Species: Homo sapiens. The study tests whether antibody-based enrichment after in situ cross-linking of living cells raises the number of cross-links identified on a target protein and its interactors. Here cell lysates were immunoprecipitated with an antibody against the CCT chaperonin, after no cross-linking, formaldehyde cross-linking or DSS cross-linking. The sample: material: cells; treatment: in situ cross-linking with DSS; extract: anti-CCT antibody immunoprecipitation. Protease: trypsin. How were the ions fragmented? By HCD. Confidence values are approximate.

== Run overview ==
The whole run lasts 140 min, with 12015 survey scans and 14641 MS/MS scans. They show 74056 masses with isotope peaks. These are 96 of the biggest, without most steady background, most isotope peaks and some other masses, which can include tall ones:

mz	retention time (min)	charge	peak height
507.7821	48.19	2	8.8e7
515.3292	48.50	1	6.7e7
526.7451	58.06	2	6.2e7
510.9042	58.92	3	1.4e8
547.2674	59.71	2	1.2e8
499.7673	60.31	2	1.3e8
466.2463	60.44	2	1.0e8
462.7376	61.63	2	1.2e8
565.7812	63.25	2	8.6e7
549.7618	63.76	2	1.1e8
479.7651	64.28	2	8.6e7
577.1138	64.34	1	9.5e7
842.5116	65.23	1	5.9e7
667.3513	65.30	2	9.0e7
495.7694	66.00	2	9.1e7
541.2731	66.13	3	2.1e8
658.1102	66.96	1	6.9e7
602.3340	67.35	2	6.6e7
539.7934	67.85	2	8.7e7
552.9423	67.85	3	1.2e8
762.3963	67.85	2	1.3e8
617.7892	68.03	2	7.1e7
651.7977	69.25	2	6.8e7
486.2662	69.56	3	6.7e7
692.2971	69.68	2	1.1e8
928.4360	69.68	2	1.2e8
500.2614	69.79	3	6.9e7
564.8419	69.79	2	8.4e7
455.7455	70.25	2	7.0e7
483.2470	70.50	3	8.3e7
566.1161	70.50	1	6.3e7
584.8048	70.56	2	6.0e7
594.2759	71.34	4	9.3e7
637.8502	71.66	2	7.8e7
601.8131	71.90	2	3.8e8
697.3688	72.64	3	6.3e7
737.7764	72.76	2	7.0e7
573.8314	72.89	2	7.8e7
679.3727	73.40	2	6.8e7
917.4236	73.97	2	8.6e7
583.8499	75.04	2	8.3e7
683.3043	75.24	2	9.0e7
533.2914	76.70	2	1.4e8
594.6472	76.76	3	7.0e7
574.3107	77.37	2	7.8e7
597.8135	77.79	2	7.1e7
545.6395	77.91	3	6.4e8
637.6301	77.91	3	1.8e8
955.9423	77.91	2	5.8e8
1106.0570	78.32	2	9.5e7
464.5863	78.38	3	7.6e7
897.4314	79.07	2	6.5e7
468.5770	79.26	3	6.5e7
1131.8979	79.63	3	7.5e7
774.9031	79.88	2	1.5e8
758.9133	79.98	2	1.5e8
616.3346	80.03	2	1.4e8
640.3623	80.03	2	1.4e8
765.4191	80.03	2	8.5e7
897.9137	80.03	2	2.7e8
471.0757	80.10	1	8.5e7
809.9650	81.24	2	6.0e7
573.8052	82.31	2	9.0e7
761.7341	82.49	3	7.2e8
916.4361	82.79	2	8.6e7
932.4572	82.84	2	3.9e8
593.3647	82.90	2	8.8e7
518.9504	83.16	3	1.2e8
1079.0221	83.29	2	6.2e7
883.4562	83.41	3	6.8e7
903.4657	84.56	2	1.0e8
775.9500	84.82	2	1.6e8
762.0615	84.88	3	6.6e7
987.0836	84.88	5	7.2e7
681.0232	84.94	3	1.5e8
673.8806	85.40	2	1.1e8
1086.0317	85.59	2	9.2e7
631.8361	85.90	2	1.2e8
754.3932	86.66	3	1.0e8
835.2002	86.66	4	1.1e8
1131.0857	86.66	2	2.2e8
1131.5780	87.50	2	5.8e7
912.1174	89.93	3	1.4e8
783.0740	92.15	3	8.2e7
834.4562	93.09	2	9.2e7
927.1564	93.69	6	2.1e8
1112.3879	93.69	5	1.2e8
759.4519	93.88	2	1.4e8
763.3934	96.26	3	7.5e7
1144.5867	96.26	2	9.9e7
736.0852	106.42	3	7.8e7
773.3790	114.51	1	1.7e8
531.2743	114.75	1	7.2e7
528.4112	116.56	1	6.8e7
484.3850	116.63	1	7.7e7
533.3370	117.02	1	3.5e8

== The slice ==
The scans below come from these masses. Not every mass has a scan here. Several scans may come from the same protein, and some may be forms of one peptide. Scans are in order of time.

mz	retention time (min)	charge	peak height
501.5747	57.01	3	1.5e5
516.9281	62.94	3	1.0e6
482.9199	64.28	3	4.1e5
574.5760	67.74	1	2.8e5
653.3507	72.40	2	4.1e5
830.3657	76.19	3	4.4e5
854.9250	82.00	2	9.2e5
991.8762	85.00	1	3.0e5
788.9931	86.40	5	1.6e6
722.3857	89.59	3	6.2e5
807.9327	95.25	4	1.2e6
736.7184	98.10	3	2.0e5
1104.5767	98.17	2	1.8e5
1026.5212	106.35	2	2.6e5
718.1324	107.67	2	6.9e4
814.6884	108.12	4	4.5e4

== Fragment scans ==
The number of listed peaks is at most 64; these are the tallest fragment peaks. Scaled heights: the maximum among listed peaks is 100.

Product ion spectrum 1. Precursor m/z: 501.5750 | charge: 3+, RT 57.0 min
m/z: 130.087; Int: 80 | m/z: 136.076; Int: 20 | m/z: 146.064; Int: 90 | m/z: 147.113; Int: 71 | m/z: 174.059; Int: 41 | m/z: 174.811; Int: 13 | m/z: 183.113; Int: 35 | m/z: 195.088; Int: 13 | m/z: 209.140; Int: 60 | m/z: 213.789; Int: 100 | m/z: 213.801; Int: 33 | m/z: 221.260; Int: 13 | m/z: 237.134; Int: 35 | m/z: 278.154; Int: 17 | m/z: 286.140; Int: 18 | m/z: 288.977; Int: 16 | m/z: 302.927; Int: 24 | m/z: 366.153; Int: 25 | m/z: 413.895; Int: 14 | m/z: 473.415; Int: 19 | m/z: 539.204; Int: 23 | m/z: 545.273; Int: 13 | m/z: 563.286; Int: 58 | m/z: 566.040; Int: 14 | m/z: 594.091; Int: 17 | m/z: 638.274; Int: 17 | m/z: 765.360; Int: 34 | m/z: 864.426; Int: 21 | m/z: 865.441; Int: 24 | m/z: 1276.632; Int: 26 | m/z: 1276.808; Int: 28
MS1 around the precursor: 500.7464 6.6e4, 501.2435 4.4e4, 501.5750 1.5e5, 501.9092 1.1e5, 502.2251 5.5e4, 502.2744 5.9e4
What each peak is: y1-NH3 (130.09), a1 (146.06), y1 (147.11), b1 (174.06), int. HV-CO (209.14), int. HV (237.13), y2 (278.15), int. PST (286.14), int. NNH (366.15), b4 (539.20), y5-H2O (545.27), y5 (563.29), b5 (638.27), y8 (865.44)
Peptide call: [Acetyl]-MNNHVSSKPSTMK
Reliability: 0.99
Other contenders: n/a
From: Fatty acid CoA ligase Acsl3 (ACSL3, O95573)

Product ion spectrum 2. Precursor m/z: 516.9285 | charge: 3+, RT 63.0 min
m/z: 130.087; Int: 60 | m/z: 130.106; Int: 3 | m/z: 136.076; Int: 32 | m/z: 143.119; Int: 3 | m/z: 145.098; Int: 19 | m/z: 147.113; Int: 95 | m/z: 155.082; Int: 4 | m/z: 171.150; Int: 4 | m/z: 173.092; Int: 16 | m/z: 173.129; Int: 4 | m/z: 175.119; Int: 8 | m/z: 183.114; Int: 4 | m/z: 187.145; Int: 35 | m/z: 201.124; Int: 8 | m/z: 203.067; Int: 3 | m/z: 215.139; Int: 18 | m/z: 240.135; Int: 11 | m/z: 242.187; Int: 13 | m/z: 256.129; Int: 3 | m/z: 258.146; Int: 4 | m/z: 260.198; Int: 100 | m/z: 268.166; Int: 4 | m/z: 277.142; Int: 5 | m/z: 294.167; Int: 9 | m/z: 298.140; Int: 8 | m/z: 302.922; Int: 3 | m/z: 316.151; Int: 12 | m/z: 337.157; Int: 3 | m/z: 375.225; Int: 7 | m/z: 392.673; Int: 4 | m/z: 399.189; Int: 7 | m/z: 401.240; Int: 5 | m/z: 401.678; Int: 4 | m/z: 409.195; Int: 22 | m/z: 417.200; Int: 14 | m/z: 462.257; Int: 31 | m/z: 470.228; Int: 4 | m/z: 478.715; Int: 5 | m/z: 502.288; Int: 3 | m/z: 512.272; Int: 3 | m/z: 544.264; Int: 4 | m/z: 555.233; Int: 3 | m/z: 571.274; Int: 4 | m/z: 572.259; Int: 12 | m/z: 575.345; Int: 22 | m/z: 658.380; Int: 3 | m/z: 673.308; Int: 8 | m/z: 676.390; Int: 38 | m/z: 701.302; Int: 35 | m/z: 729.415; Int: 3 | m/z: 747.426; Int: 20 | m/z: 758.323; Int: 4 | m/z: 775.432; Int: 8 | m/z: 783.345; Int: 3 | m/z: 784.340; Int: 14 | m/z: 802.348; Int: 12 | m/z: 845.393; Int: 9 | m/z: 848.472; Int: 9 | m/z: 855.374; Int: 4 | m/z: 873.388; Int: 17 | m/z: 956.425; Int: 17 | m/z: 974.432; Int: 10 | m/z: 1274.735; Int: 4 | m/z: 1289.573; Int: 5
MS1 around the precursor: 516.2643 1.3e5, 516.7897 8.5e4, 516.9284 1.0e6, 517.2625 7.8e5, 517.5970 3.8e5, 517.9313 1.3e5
What each peak is: y1-NH3 (130.09), Y immonium (136.08), int. TA-CO (145.10), y1 (147.11), int. TA-H2O (155.08), int. TA (173.09), int. LS-CO (173.13), int. LS-H2O (183.11), int. TL-CO (187.15), int. LS (201.12), int. SD (203.07), int. TL (215.14), y2-H2O (242.19), y2 (260.20), b2-NH3 (277.14), b2 (294.17), int. LSD-H2O (298.14), int. LSD (316.15), y3 (375.23), b6-H2O^2 (392.67), b6^2 (401.68), b3 (409.20), int. TLSD (417.20), y4 (462.26), b8-H2O^2 (478.72), b9^2 (544.26), b4-NH3 (555.23), b4 (572.26), y5 (575.35), y6-H2O (658.38), a5 (673.31), y6 (676.39), b5 (701.30), y7-H2O (729.42), y7 (747.43), b6-H2O (784.34), b6 (802.35), a7 (845.39), y8 (848.47), b7-H2O (855.37), b7 (873.39), b8-H2O (956.43), b8 (974.43), b11 (1289.57)
Peptide call: HRDYETATLSDIK
Reliability: 0.99
Other contenders: n/a
From: Alpha-actinin-4 (ACTN4, O43707)

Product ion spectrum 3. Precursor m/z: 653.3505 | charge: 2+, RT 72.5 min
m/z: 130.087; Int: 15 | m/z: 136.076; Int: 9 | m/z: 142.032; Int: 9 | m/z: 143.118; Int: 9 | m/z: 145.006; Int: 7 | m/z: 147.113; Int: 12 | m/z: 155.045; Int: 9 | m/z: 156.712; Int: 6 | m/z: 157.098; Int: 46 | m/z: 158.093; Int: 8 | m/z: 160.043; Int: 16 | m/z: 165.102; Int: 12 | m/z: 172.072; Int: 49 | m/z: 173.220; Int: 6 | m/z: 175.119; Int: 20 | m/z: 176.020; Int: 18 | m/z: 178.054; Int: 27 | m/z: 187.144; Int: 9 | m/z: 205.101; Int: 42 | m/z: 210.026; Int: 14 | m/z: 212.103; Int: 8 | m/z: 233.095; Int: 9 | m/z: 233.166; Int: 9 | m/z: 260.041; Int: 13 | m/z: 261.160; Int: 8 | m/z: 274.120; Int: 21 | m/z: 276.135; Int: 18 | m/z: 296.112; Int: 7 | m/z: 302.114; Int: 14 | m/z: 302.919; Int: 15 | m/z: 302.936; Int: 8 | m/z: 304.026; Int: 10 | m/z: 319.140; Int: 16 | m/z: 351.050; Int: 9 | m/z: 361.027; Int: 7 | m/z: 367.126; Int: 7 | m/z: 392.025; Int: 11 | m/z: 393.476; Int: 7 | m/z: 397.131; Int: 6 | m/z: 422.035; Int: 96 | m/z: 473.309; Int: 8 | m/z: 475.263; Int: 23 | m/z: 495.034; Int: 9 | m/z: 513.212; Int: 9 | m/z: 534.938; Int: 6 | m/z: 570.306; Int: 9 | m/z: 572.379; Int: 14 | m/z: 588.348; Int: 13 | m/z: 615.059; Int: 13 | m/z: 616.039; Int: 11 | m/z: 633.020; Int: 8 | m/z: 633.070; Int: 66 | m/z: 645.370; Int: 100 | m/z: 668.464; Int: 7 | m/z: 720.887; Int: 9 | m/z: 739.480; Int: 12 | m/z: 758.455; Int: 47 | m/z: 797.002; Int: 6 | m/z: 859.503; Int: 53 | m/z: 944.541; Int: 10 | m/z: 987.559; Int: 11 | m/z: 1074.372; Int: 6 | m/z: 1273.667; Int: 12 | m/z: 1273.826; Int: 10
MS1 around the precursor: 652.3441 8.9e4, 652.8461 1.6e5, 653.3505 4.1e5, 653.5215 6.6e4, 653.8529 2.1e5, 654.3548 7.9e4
What each peak is: b2-NH3 (155.05), y1-NH3 (158.09), b2 (172.07), y1 (175.12), b3-NH3 (302.11), b3 (319.14), y5 (475.26), y6 (588.35), y7 (645.37), y8 (758.46), y9 (859.50), y10 (987.56)
Peptide call: GNFQTIGLSAAAR
Reliability: 0.99
Other contenders: n/a
From: Alkaline phosphatase, placental type (ALPP, P05187) (or a close relative)

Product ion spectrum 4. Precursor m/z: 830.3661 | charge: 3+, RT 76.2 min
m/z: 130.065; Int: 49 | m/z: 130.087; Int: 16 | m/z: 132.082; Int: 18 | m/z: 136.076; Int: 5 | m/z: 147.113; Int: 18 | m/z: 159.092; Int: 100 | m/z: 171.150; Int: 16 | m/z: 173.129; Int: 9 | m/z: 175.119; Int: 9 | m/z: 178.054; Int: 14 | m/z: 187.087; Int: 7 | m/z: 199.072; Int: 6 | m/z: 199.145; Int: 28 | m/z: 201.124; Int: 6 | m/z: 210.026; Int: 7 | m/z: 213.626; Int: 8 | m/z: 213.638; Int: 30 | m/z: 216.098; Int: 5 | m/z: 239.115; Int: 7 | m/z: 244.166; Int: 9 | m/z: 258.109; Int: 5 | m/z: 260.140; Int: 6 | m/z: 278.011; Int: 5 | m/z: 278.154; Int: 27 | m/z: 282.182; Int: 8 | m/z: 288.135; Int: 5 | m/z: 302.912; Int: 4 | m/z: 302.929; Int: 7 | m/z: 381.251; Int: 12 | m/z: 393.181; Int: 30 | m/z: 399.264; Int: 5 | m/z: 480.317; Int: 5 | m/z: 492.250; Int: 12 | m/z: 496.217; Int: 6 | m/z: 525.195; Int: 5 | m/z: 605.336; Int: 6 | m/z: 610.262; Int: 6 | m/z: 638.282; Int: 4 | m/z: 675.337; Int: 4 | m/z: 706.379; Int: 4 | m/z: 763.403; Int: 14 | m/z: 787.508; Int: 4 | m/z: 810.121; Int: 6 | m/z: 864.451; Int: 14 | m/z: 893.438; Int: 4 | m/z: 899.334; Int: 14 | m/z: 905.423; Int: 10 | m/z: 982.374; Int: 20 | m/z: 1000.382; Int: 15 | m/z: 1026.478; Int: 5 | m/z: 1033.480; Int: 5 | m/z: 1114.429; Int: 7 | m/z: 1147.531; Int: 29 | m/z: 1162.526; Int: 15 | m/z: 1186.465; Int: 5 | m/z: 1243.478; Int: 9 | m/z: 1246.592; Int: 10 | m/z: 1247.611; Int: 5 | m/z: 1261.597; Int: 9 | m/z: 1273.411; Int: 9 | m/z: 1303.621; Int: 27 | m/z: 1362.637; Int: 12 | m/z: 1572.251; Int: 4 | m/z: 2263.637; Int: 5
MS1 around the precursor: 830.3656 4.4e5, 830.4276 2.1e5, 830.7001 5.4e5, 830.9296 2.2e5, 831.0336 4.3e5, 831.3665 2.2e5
What each peak is: y1-NH3 (130.09), y1 (147.11), W immonium (159.09), b2 (239.12), int. QE (258.11), int. TW-CO (260.14), y2 (278.15), int. TW (288.14), y3 (393.18), y4 (492.25), b4 (496.22), y5 (605.34), b5 (610.26), y6 (706.38), y7 (763.40), y8 (864.45), b7 (899.33), b8-H2O (982.37), b8 (1000.38), y10-NH3 (1033.48), y11 (1147.53), b9 (1186.47), b10 (1243.48), y12 (1246.59), y13 (1303.62)
Peptide call: HTQENC[Carbamidomethyl]ETWGVN[Ammonia-loss]GETGTLVDMK
Reliability: 0.50
Other contenders: n/a
From: T-complex protein 1 subunit gamma (CCT3, P49368), if the peptide is right

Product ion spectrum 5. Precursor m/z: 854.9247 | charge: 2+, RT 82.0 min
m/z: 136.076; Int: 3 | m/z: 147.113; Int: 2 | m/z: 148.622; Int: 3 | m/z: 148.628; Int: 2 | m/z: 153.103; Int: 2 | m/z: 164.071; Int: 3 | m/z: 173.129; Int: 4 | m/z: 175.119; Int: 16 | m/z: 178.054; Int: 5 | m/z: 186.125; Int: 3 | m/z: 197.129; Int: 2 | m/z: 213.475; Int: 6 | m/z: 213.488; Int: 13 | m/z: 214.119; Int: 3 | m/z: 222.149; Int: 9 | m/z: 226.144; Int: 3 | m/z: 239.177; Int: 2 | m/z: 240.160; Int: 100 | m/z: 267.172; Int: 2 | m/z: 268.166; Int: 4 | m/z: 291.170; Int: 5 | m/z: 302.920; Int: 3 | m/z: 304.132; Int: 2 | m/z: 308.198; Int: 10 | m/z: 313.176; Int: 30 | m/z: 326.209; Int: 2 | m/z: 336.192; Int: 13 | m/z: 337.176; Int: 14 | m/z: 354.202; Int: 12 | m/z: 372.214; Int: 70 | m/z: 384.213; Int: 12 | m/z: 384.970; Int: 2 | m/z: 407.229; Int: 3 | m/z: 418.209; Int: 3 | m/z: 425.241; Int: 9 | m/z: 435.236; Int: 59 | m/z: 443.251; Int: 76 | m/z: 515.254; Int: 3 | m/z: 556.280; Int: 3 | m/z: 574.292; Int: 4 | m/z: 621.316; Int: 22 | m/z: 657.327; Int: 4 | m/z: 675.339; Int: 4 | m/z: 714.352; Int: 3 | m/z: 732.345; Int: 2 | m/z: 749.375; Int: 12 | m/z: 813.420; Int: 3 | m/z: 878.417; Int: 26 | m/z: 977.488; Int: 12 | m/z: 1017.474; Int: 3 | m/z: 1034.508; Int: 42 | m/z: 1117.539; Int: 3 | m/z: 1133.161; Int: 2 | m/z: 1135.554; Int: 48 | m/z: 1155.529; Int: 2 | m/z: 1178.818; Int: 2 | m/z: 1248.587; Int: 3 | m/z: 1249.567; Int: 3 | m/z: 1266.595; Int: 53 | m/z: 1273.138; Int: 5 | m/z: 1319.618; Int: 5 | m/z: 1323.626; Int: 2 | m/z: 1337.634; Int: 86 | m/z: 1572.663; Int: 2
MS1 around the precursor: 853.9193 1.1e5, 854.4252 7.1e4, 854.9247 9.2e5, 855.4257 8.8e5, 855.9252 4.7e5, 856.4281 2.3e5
What each peak is: none made
Peptide call: unknown

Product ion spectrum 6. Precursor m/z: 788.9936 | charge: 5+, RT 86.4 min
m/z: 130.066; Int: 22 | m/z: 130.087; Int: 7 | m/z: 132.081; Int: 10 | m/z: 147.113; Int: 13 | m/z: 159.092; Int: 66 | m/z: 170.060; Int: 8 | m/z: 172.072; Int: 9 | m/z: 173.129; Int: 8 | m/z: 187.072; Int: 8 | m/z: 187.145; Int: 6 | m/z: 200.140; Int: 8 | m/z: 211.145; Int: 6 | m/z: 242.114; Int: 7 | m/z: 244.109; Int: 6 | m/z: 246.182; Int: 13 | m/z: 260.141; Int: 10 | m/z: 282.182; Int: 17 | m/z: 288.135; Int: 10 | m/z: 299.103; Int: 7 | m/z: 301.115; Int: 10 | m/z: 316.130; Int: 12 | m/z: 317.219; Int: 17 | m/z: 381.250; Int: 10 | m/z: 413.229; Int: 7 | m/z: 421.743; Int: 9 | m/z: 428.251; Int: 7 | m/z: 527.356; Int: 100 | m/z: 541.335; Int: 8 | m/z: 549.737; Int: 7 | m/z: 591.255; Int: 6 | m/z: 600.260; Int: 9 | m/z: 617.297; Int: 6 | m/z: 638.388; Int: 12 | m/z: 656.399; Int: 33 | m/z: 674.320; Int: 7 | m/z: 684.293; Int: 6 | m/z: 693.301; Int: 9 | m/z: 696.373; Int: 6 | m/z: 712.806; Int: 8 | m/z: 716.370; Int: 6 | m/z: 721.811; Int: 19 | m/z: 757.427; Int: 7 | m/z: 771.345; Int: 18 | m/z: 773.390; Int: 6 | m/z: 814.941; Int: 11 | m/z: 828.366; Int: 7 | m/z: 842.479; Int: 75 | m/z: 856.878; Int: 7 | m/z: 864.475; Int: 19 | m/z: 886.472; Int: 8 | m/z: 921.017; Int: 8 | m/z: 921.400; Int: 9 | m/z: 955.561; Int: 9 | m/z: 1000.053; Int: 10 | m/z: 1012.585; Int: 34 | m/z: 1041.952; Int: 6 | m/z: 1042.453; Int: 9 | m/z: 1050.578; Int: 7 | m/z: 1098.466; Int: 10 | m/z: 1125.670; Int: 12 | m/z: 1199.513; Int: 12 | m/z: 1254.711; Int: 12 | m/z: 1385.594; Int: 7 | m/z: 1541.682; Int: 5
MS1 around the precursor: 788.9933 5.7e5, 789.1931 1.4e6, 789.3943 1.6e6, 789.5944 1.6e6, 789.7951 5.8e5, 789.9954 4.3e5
What each peak is: y1-NH3 (130.09), y1 (147.11), W immonium (159.09), int. NG (172.07), int. GE (187.07), b2 (200.14), int. PL (211.15), int. WG (244.11), y2 (246.18), int. MK (260.14), int. PLA (282.18), int. TW (288.14), int. NGE (301.12), int. WE (316.13), y3 (317.22), int. PLAV (381.25), y7-NH3^2 (413.23), y7^2 (421.74), int. KELG (428.25), y5 (527.36), b9^2 (549.74), b10-H2O^2 (591.26), b10^2 (600.26), y6-H2O (638.39), y6 (656.40), b11-H2O^2 (684.29), b11^2 (693.30), b12-H2O^2 (712.81), b12^2 (721.81), y13^2 (757.43), b13^2 (771.35), y14^2 (814.94), b14^2 (828.37), y7 (842.48), b15^2 (856.88), y15^2 (864.48), y16^2 (921.02), b16^2 (921.40), y8 (955.56), y18^2 (1000.05), y9 (1012.59), b19-H2O^2 (1041.95), b19-NH3^2 (1042.45), y19^2 (1050.58), b9 (1098.47), y10 (1125.67), b10 (1199.51), y11 (1254.71), b11 (1385.59), b13 (1541.68)
Peptide call: AKHTQENC[Carbamidomethyl]ETWGVNGETGTLVDMKELGIWEPLAVK
Reliability: 0.99
Other contenders: n/a
From: T-complex protein 1 subunit gamma (CCT3, P49368)

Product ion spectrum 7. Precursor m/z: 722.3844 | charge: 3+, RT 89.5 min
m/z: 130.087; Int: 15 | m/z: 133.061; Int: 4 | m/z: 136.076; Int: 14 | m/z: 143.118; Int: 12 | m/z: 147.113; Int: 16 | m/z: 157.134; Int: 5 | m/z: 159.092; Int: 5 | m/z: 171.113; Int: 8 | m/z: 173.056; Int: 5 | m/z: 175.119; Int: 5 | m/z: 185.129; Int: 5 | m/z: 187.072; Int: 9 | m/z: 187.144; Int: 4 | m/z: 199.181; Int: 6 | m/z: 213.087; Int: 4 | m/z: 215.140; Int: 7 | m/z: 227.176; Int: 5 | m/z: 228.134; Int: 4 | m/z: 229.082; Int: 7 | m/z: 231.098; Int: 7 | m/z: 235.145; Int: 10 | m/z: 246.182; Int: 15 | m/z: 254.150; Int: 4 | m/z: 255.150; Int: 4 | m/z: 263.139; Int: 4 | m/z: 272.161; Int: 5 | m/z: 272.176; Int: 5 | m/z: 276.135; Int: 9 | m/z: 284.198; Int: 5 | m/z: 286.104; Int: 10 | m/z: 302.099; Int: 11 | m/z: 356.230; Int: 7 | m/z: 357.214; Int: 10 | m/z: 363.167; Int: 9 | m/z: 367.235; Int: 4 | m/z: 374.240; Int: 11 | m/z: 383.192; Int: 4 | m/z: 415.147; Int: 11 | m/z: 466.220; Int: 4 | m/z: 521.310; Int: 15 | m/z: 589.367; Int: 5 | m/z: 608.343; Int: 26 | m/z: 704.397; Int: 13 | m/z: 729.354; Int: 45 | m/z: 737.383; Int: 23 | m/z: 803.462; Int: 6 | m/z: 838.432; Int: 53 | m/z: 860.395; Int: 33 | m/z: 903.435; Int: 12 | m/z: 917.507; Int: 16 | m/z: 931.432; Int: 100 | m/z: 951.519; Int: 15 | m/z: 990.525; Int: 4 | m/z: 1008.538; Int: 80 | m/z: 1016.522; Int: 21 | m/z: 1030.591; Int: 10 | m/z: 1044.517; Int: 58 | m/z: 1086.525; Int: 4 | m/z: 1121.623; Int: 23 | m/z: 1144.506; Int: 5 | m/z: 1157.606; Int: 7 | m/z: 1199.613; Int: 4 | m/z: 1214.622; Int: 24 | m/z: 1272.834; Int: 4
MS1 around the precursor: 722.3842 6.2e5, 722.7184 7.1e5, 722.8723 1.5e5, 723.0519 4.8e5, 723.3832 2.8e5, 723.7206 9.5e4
What each peak is: y1-NH3 (130.09), int. IG-CO (143.12), y1 (147.11), int. AI-CO (157.13), int. IG (171.11), int. GD (173.06), int. AI (185.13), int. EG (187.07), int. TI-CO (187.14), int. IL-CO (199.18), int. TE-H2O (213.09), int. TI (215.14), int. IL (227.18), int. QV (228.13), int. TE (231.10), y2 (246.18), int. GTI-H2O (254.15), int. GTI (272.16), int. FQ (276.14), int. ILG (284.20), y3-H2O (356.23), y3-NH3 (357.21), int. SFQ (363.17), y3 (374.24), b9^2 (466.22), y4 (521.31), y5 (608.34), b7 (729.35), y6 (737.38), y7 (838.43), b8 (860.40), a9 (903.44), b9 (931.43), y8 (951.52), y9-H2O (990.53), y9 (1008.54), a10 (1016.52), b10 (1044.52), y10 (1121.62), b11 (1157.61), b12 (1214.62)
Peptide call: REGTIGDMAILGITESFQVK
Reliability: 0.99
Other contenders: n/a
From: T-complex protein 1 subunit beta (CCT2, P78371)

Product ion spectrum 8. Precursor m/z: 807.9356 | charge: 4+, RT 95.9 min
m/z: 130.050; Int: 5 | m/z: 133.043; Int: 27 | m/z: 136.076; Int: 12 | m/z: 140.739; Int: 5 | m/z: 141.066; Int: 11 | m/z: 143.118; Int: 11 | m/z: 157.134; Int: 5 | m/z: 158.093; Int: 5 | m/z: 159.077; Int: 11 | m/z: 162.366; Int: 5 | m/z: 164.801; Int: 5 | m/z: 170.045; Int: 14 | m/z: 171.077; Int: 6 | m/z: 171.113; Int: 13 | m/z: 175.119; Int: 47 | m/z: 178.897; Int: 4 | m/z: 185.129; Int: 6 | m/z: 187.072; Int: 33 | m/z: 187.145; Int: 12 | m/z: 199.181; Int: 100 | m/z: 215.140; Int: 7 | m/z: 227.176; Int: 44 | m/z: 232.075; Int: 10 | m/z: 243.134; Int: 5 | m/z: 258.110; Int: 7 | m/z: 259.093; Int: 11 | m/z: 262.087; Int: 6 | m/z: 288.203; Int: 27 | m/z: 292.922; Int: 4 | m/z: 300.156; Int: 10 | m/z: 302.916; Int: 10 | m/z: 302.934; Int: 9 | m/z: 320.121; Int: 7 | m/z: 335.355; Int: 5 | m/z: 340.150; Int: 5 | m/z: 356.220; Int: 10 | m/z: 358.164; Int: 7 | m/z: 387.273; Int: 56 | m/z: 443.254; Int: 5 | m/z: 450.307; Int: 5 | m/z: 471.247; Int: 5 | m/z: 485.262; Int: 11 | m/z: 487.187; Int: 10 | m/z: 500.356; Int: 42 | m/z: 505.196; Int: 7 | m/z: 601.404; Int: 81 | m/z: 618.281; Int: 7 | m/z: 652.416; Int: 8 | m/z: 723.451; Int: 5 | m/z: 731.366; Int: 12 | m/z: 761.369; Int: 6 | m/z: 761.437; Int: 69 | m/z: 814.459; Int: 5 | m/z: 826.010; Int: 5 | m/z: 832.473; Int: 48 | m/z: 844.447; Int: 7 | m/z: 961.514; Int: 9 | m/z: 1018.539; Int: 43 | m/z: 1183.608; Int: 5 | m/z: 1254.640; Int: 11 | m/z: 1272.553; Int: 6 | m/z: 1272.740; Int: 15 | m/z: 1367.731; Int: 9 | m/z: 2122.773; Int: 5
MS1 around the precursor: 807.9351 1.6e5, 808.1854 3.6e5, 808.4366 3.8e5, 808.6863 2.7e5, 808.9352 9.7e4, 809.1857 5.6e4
What each peak is: C(cam) immonium (133.04), int. IG-CO (143.12), int. AL-CO (157.13), y1-NH3 (158.09), int. GE-CO (159.08), int. IG (171.11), y1 (175.12), int. AL (185.13), int. GE (187.07), int. TI-CO (187.15), a2 (199.18), int. TI (215.14), b2 (227.18), int. AC[Carbamidomethyl] (232.08), int. IE (243.13), int. GEA (258.11), int. EE (259.09), int. C[Carbamidomethyl]T (262.09), y2 (288.20), int. IGE (300.16), int. EEV-H2O (340.15), b3 (356.22), int. EEV (358.16), y3 (387.27), int. IEEV (471.25), b4 (485.26), y4 (500.36), int. EEVM[Oxidation] (505.20), y5 (601.40), b6 (731.37), y6 (761.44), y7-H2O (814.46), y7 (832.47), b7 (844.45), y8 (961.51), y9 (1018.54)
Peptide call: LIEEVM[Oxidation]IGEDKLIHFSGVALGEAC[Carbamidomethyl]TIVLR
Reliability: 0.99
Other contenders: n/a
From: T-complex protein 1 subunit beta (CCT2, P78371)

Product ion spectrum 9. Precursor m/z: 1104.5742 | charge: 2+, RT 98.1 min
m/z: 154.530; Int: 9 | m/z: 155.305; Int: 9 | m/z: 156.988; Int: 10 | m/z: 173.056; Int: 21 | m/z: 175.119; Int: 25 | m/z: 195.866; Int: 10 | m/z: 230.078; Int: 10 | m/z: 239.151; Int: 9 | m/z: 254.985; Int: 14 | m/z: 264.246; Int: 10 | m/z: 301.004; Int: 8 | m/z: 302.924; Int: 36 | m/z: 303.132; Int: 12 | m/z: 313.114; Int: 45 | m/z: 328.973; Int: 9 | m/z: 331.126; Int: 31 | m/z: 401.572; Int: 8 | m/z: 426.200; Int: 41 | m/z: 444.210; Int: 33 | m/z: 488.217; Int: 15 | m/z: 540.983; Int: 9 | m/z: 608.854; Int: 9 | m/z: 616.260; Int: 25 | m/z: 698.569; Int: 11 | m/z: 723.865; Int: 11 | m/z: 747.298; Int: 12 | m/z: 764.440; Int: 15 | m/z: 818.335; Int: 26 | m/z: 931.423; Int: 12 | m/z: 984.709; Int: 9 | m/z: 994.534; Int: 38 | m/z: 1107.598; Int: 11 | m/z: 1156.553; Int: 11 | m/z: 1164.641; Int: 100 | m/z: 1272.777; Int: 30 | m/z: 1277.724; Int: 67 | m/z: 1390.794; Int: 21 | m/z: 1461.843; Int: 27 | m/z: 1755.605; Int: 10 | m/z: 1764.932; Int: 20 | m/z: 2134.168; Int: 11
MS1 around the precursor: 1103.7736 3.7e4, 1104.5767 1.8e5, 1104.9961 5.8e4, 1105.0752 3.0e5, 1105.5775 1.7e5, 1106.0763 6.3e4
What each peak is: b1 (173.06), y1 (175.12), b2 (230.08), a3 (303.13), b3-H2O (313.11), b3 (331.13), b4-H2O (426.20), b4 (444.21), b6 (616.26), b7 (747.30), y6 (764.44), b8 (818.34), b9 (931.42), y8 (994.53), y10 (1164.64), y11 (1277.72), y13 (1461.84), y16 (1764.93)
Peptide call: [Carbamyl]-EGTIGDMAILGITESFQVKR
Reliability: 0.90
Other contenders: n/a
From: T-complex protein 1 subunit beta (CCT2, P78371)

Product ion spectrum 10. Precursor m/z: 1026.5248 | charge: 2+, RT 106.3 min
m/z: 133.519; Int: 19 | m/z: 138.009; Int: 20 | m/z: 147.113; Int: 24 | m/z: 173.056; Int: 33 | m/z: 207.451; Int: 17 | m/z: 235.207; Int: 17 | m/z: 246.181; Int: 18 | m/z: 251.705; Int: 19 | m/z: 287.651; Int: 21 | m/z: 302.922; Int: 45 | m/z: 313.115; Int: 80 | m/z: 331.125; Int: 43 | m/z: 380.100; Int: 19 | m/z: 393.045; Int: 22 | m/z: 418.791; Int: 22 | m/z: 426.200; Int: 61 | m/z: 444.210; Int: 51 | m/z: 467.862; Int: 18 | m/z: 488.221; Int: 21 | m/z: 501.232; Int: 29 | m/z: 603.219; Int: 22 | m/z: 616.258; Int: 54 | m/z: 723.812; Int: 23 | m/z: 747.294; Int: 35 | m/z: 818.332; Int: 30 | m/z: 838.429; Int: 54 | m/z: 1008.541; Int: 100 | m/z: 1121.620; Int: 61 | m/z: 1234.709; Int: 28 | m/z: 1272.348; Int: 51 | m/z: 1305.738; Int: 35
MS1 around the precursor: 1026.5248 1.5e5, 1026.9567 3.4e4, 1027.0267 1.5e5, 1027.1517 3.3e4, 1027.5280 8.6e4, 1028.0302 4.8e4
Relative to scan 9, the neutral mass is about 156.10 Da lighter. Recurring here: scan 9's b1, b3, b4, b6, b7 and b8. Shifted by that mass: scan 9's y8 to 838.43 (y7 here), y10 to 1008.54 (y9 here), y11 to 1121.62 (y10 here), y13 to 1305.74 (y12 here).
What each peak is: y1 (147.11), b1 (173.06), y2 (246.18), b3-H2O (313.12), b3 (331.13), b4-H2O (426.20), b4 (444.21), b5 (501.23), b6 (616.26), b7 (747.29), b8 (818.33), y7 (838.43), y9 (1008.54), y10 (1121.62), y11 (1234.71), y12 (1305.74)
Peptide call: [Carbamyl]-EGTIGDMAILGITESFQVK
Reliability: 0.90
Other contenders: n/a
From: T-complex protein 1 subunit beta (CCT2, P78371)

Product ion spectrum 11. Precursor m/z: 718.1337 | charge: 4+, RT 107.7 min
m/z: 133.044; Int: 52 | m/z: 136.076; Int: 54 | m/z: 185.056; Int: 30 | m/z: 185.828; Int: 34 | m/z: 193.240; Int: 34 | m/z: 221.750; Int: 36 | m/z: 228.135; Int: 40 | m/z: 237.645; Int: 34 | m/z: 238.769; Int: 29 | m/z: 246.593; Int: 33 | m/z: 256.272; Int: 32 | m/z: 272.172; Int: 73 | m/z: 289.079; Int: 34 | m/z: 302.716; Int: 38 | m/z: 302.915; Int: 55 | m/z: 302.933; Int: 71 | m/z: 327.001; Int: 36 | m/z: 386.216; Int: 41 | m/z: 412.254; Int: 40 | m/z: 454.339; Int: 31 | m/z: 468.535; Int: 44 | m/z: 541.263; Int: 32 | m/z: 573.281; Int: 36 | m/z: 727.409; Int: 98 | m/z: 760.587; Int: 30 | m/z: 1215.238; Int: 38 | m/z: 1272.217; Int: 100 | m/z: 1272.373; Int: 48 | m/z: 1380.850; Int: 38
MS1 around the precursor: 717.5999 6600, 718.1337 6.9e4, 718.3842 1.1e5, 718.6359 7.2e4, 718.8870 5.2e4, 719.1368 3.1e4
What each peak is: none made
Peptide call: unknown

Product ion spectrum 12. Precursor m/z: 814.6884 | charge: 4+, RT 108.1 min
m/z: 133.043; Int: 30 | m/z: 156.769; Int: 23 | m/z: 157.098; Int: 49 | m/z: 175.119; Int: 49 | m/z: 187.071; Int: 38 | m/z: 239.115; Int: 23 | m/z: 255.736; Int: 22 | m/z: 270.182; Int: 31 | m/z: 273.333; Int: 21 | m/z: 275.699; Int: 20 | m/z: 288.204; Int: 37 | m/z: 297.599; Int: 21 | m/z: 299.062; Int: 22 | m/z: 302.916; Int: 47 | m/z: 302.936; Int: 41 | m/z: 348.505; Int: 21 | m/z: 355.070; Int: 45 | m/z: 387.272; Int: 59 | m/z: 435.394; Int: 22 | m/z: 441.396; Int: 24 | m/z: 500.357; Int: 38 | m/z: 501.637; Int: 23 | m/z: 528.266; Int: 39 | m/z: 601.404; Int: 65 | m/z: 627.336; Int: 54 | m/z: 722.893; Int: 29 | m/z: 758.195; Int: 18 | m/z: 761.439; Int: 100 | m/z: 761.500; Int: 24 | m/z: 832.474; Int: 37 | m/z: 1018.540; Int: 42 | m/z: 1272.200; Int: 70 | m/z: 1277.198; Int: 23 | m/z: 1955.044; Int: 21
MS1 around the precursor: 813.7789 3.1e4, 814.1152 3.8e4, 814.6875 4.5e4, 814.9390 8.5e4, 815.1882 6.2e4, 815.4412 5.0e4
What each peak is: C(cam) immonium (133.04), b1 (157.10), y1 (175.12), int. GE (187.07), b2 (270.18), y2 (288.20), y3 (387.27), y4 (500.36), b4 (528.27), y5 (601.40), b5 (627.34), y6 (761.44), y7 (832.47), y9 (1018.54)
Peptide call: [Carbamyl]-LIEEVMIGEDKLIHFSGVALGEAC[Carbamidomethyl]TIVLR
Reliability: 0.40
Other contenders: n/a
From: T-complex protein 1 subunit beta (CCT2, P78371), if the peptide is right

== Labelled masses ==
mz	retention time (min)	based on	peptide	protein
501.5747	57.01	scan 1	[Acetyl]-MNNHVSSKPSTMK	ACSL3
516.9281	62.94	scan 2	HRDYETATLSDIK	ACTN4
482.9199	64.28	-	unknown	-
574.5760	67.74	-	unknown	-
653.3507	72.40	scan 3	GNFQTIGLSAAAR	ALPP (or a close relative)
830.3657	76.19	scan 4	HTQENC[Carbamidomethyl]ETWGVN[Ammonia-loss]GETGTLVDMK (uncertain)	CCT3, if the peptide is right
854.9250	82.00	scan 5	unknown	-
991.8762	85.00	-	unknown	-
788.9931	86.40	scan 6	AKHTQENC[Carbamidomethyl]ETWGVNGETGTLVDMKELGIWEPLAVK	CCT3
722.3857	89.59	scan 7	REGTIGDMAILGITESFQVK	CCT2
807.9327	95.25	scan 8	LIEEVM[Oxidation]IGEDKLIHFSGVALGEAC[Carbamidomethyl]TIVLR	CCT2
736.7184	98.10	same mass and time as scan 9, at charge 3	[Carbamyl]-EGTIGDMAILGITESFQVKR	CCT2
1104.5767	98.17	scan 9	[Carbamyl]-EGTIGDMAILGITESFQVKR	CCT2
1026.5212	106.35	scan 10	[Carbamyl]-EGTIGDMAILGITESFQVK	CCT2
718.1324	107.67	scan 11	unknown	-
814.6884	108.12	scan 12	[Carbamyl]-LIEEVMIGEDKLIHFSGVALGEAC[Carbamidomethyl]TIVLR (only a guess)	CCT2, if the peptide is right

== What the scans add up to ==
- Scans 7, 8, 9 and 10: 4 peptides of T-complex protein 1 subunit beta (CCT2, P78371). These scans cover residues 348-376 and 481-501 of its 535 residues. Scan 12 may belong here too.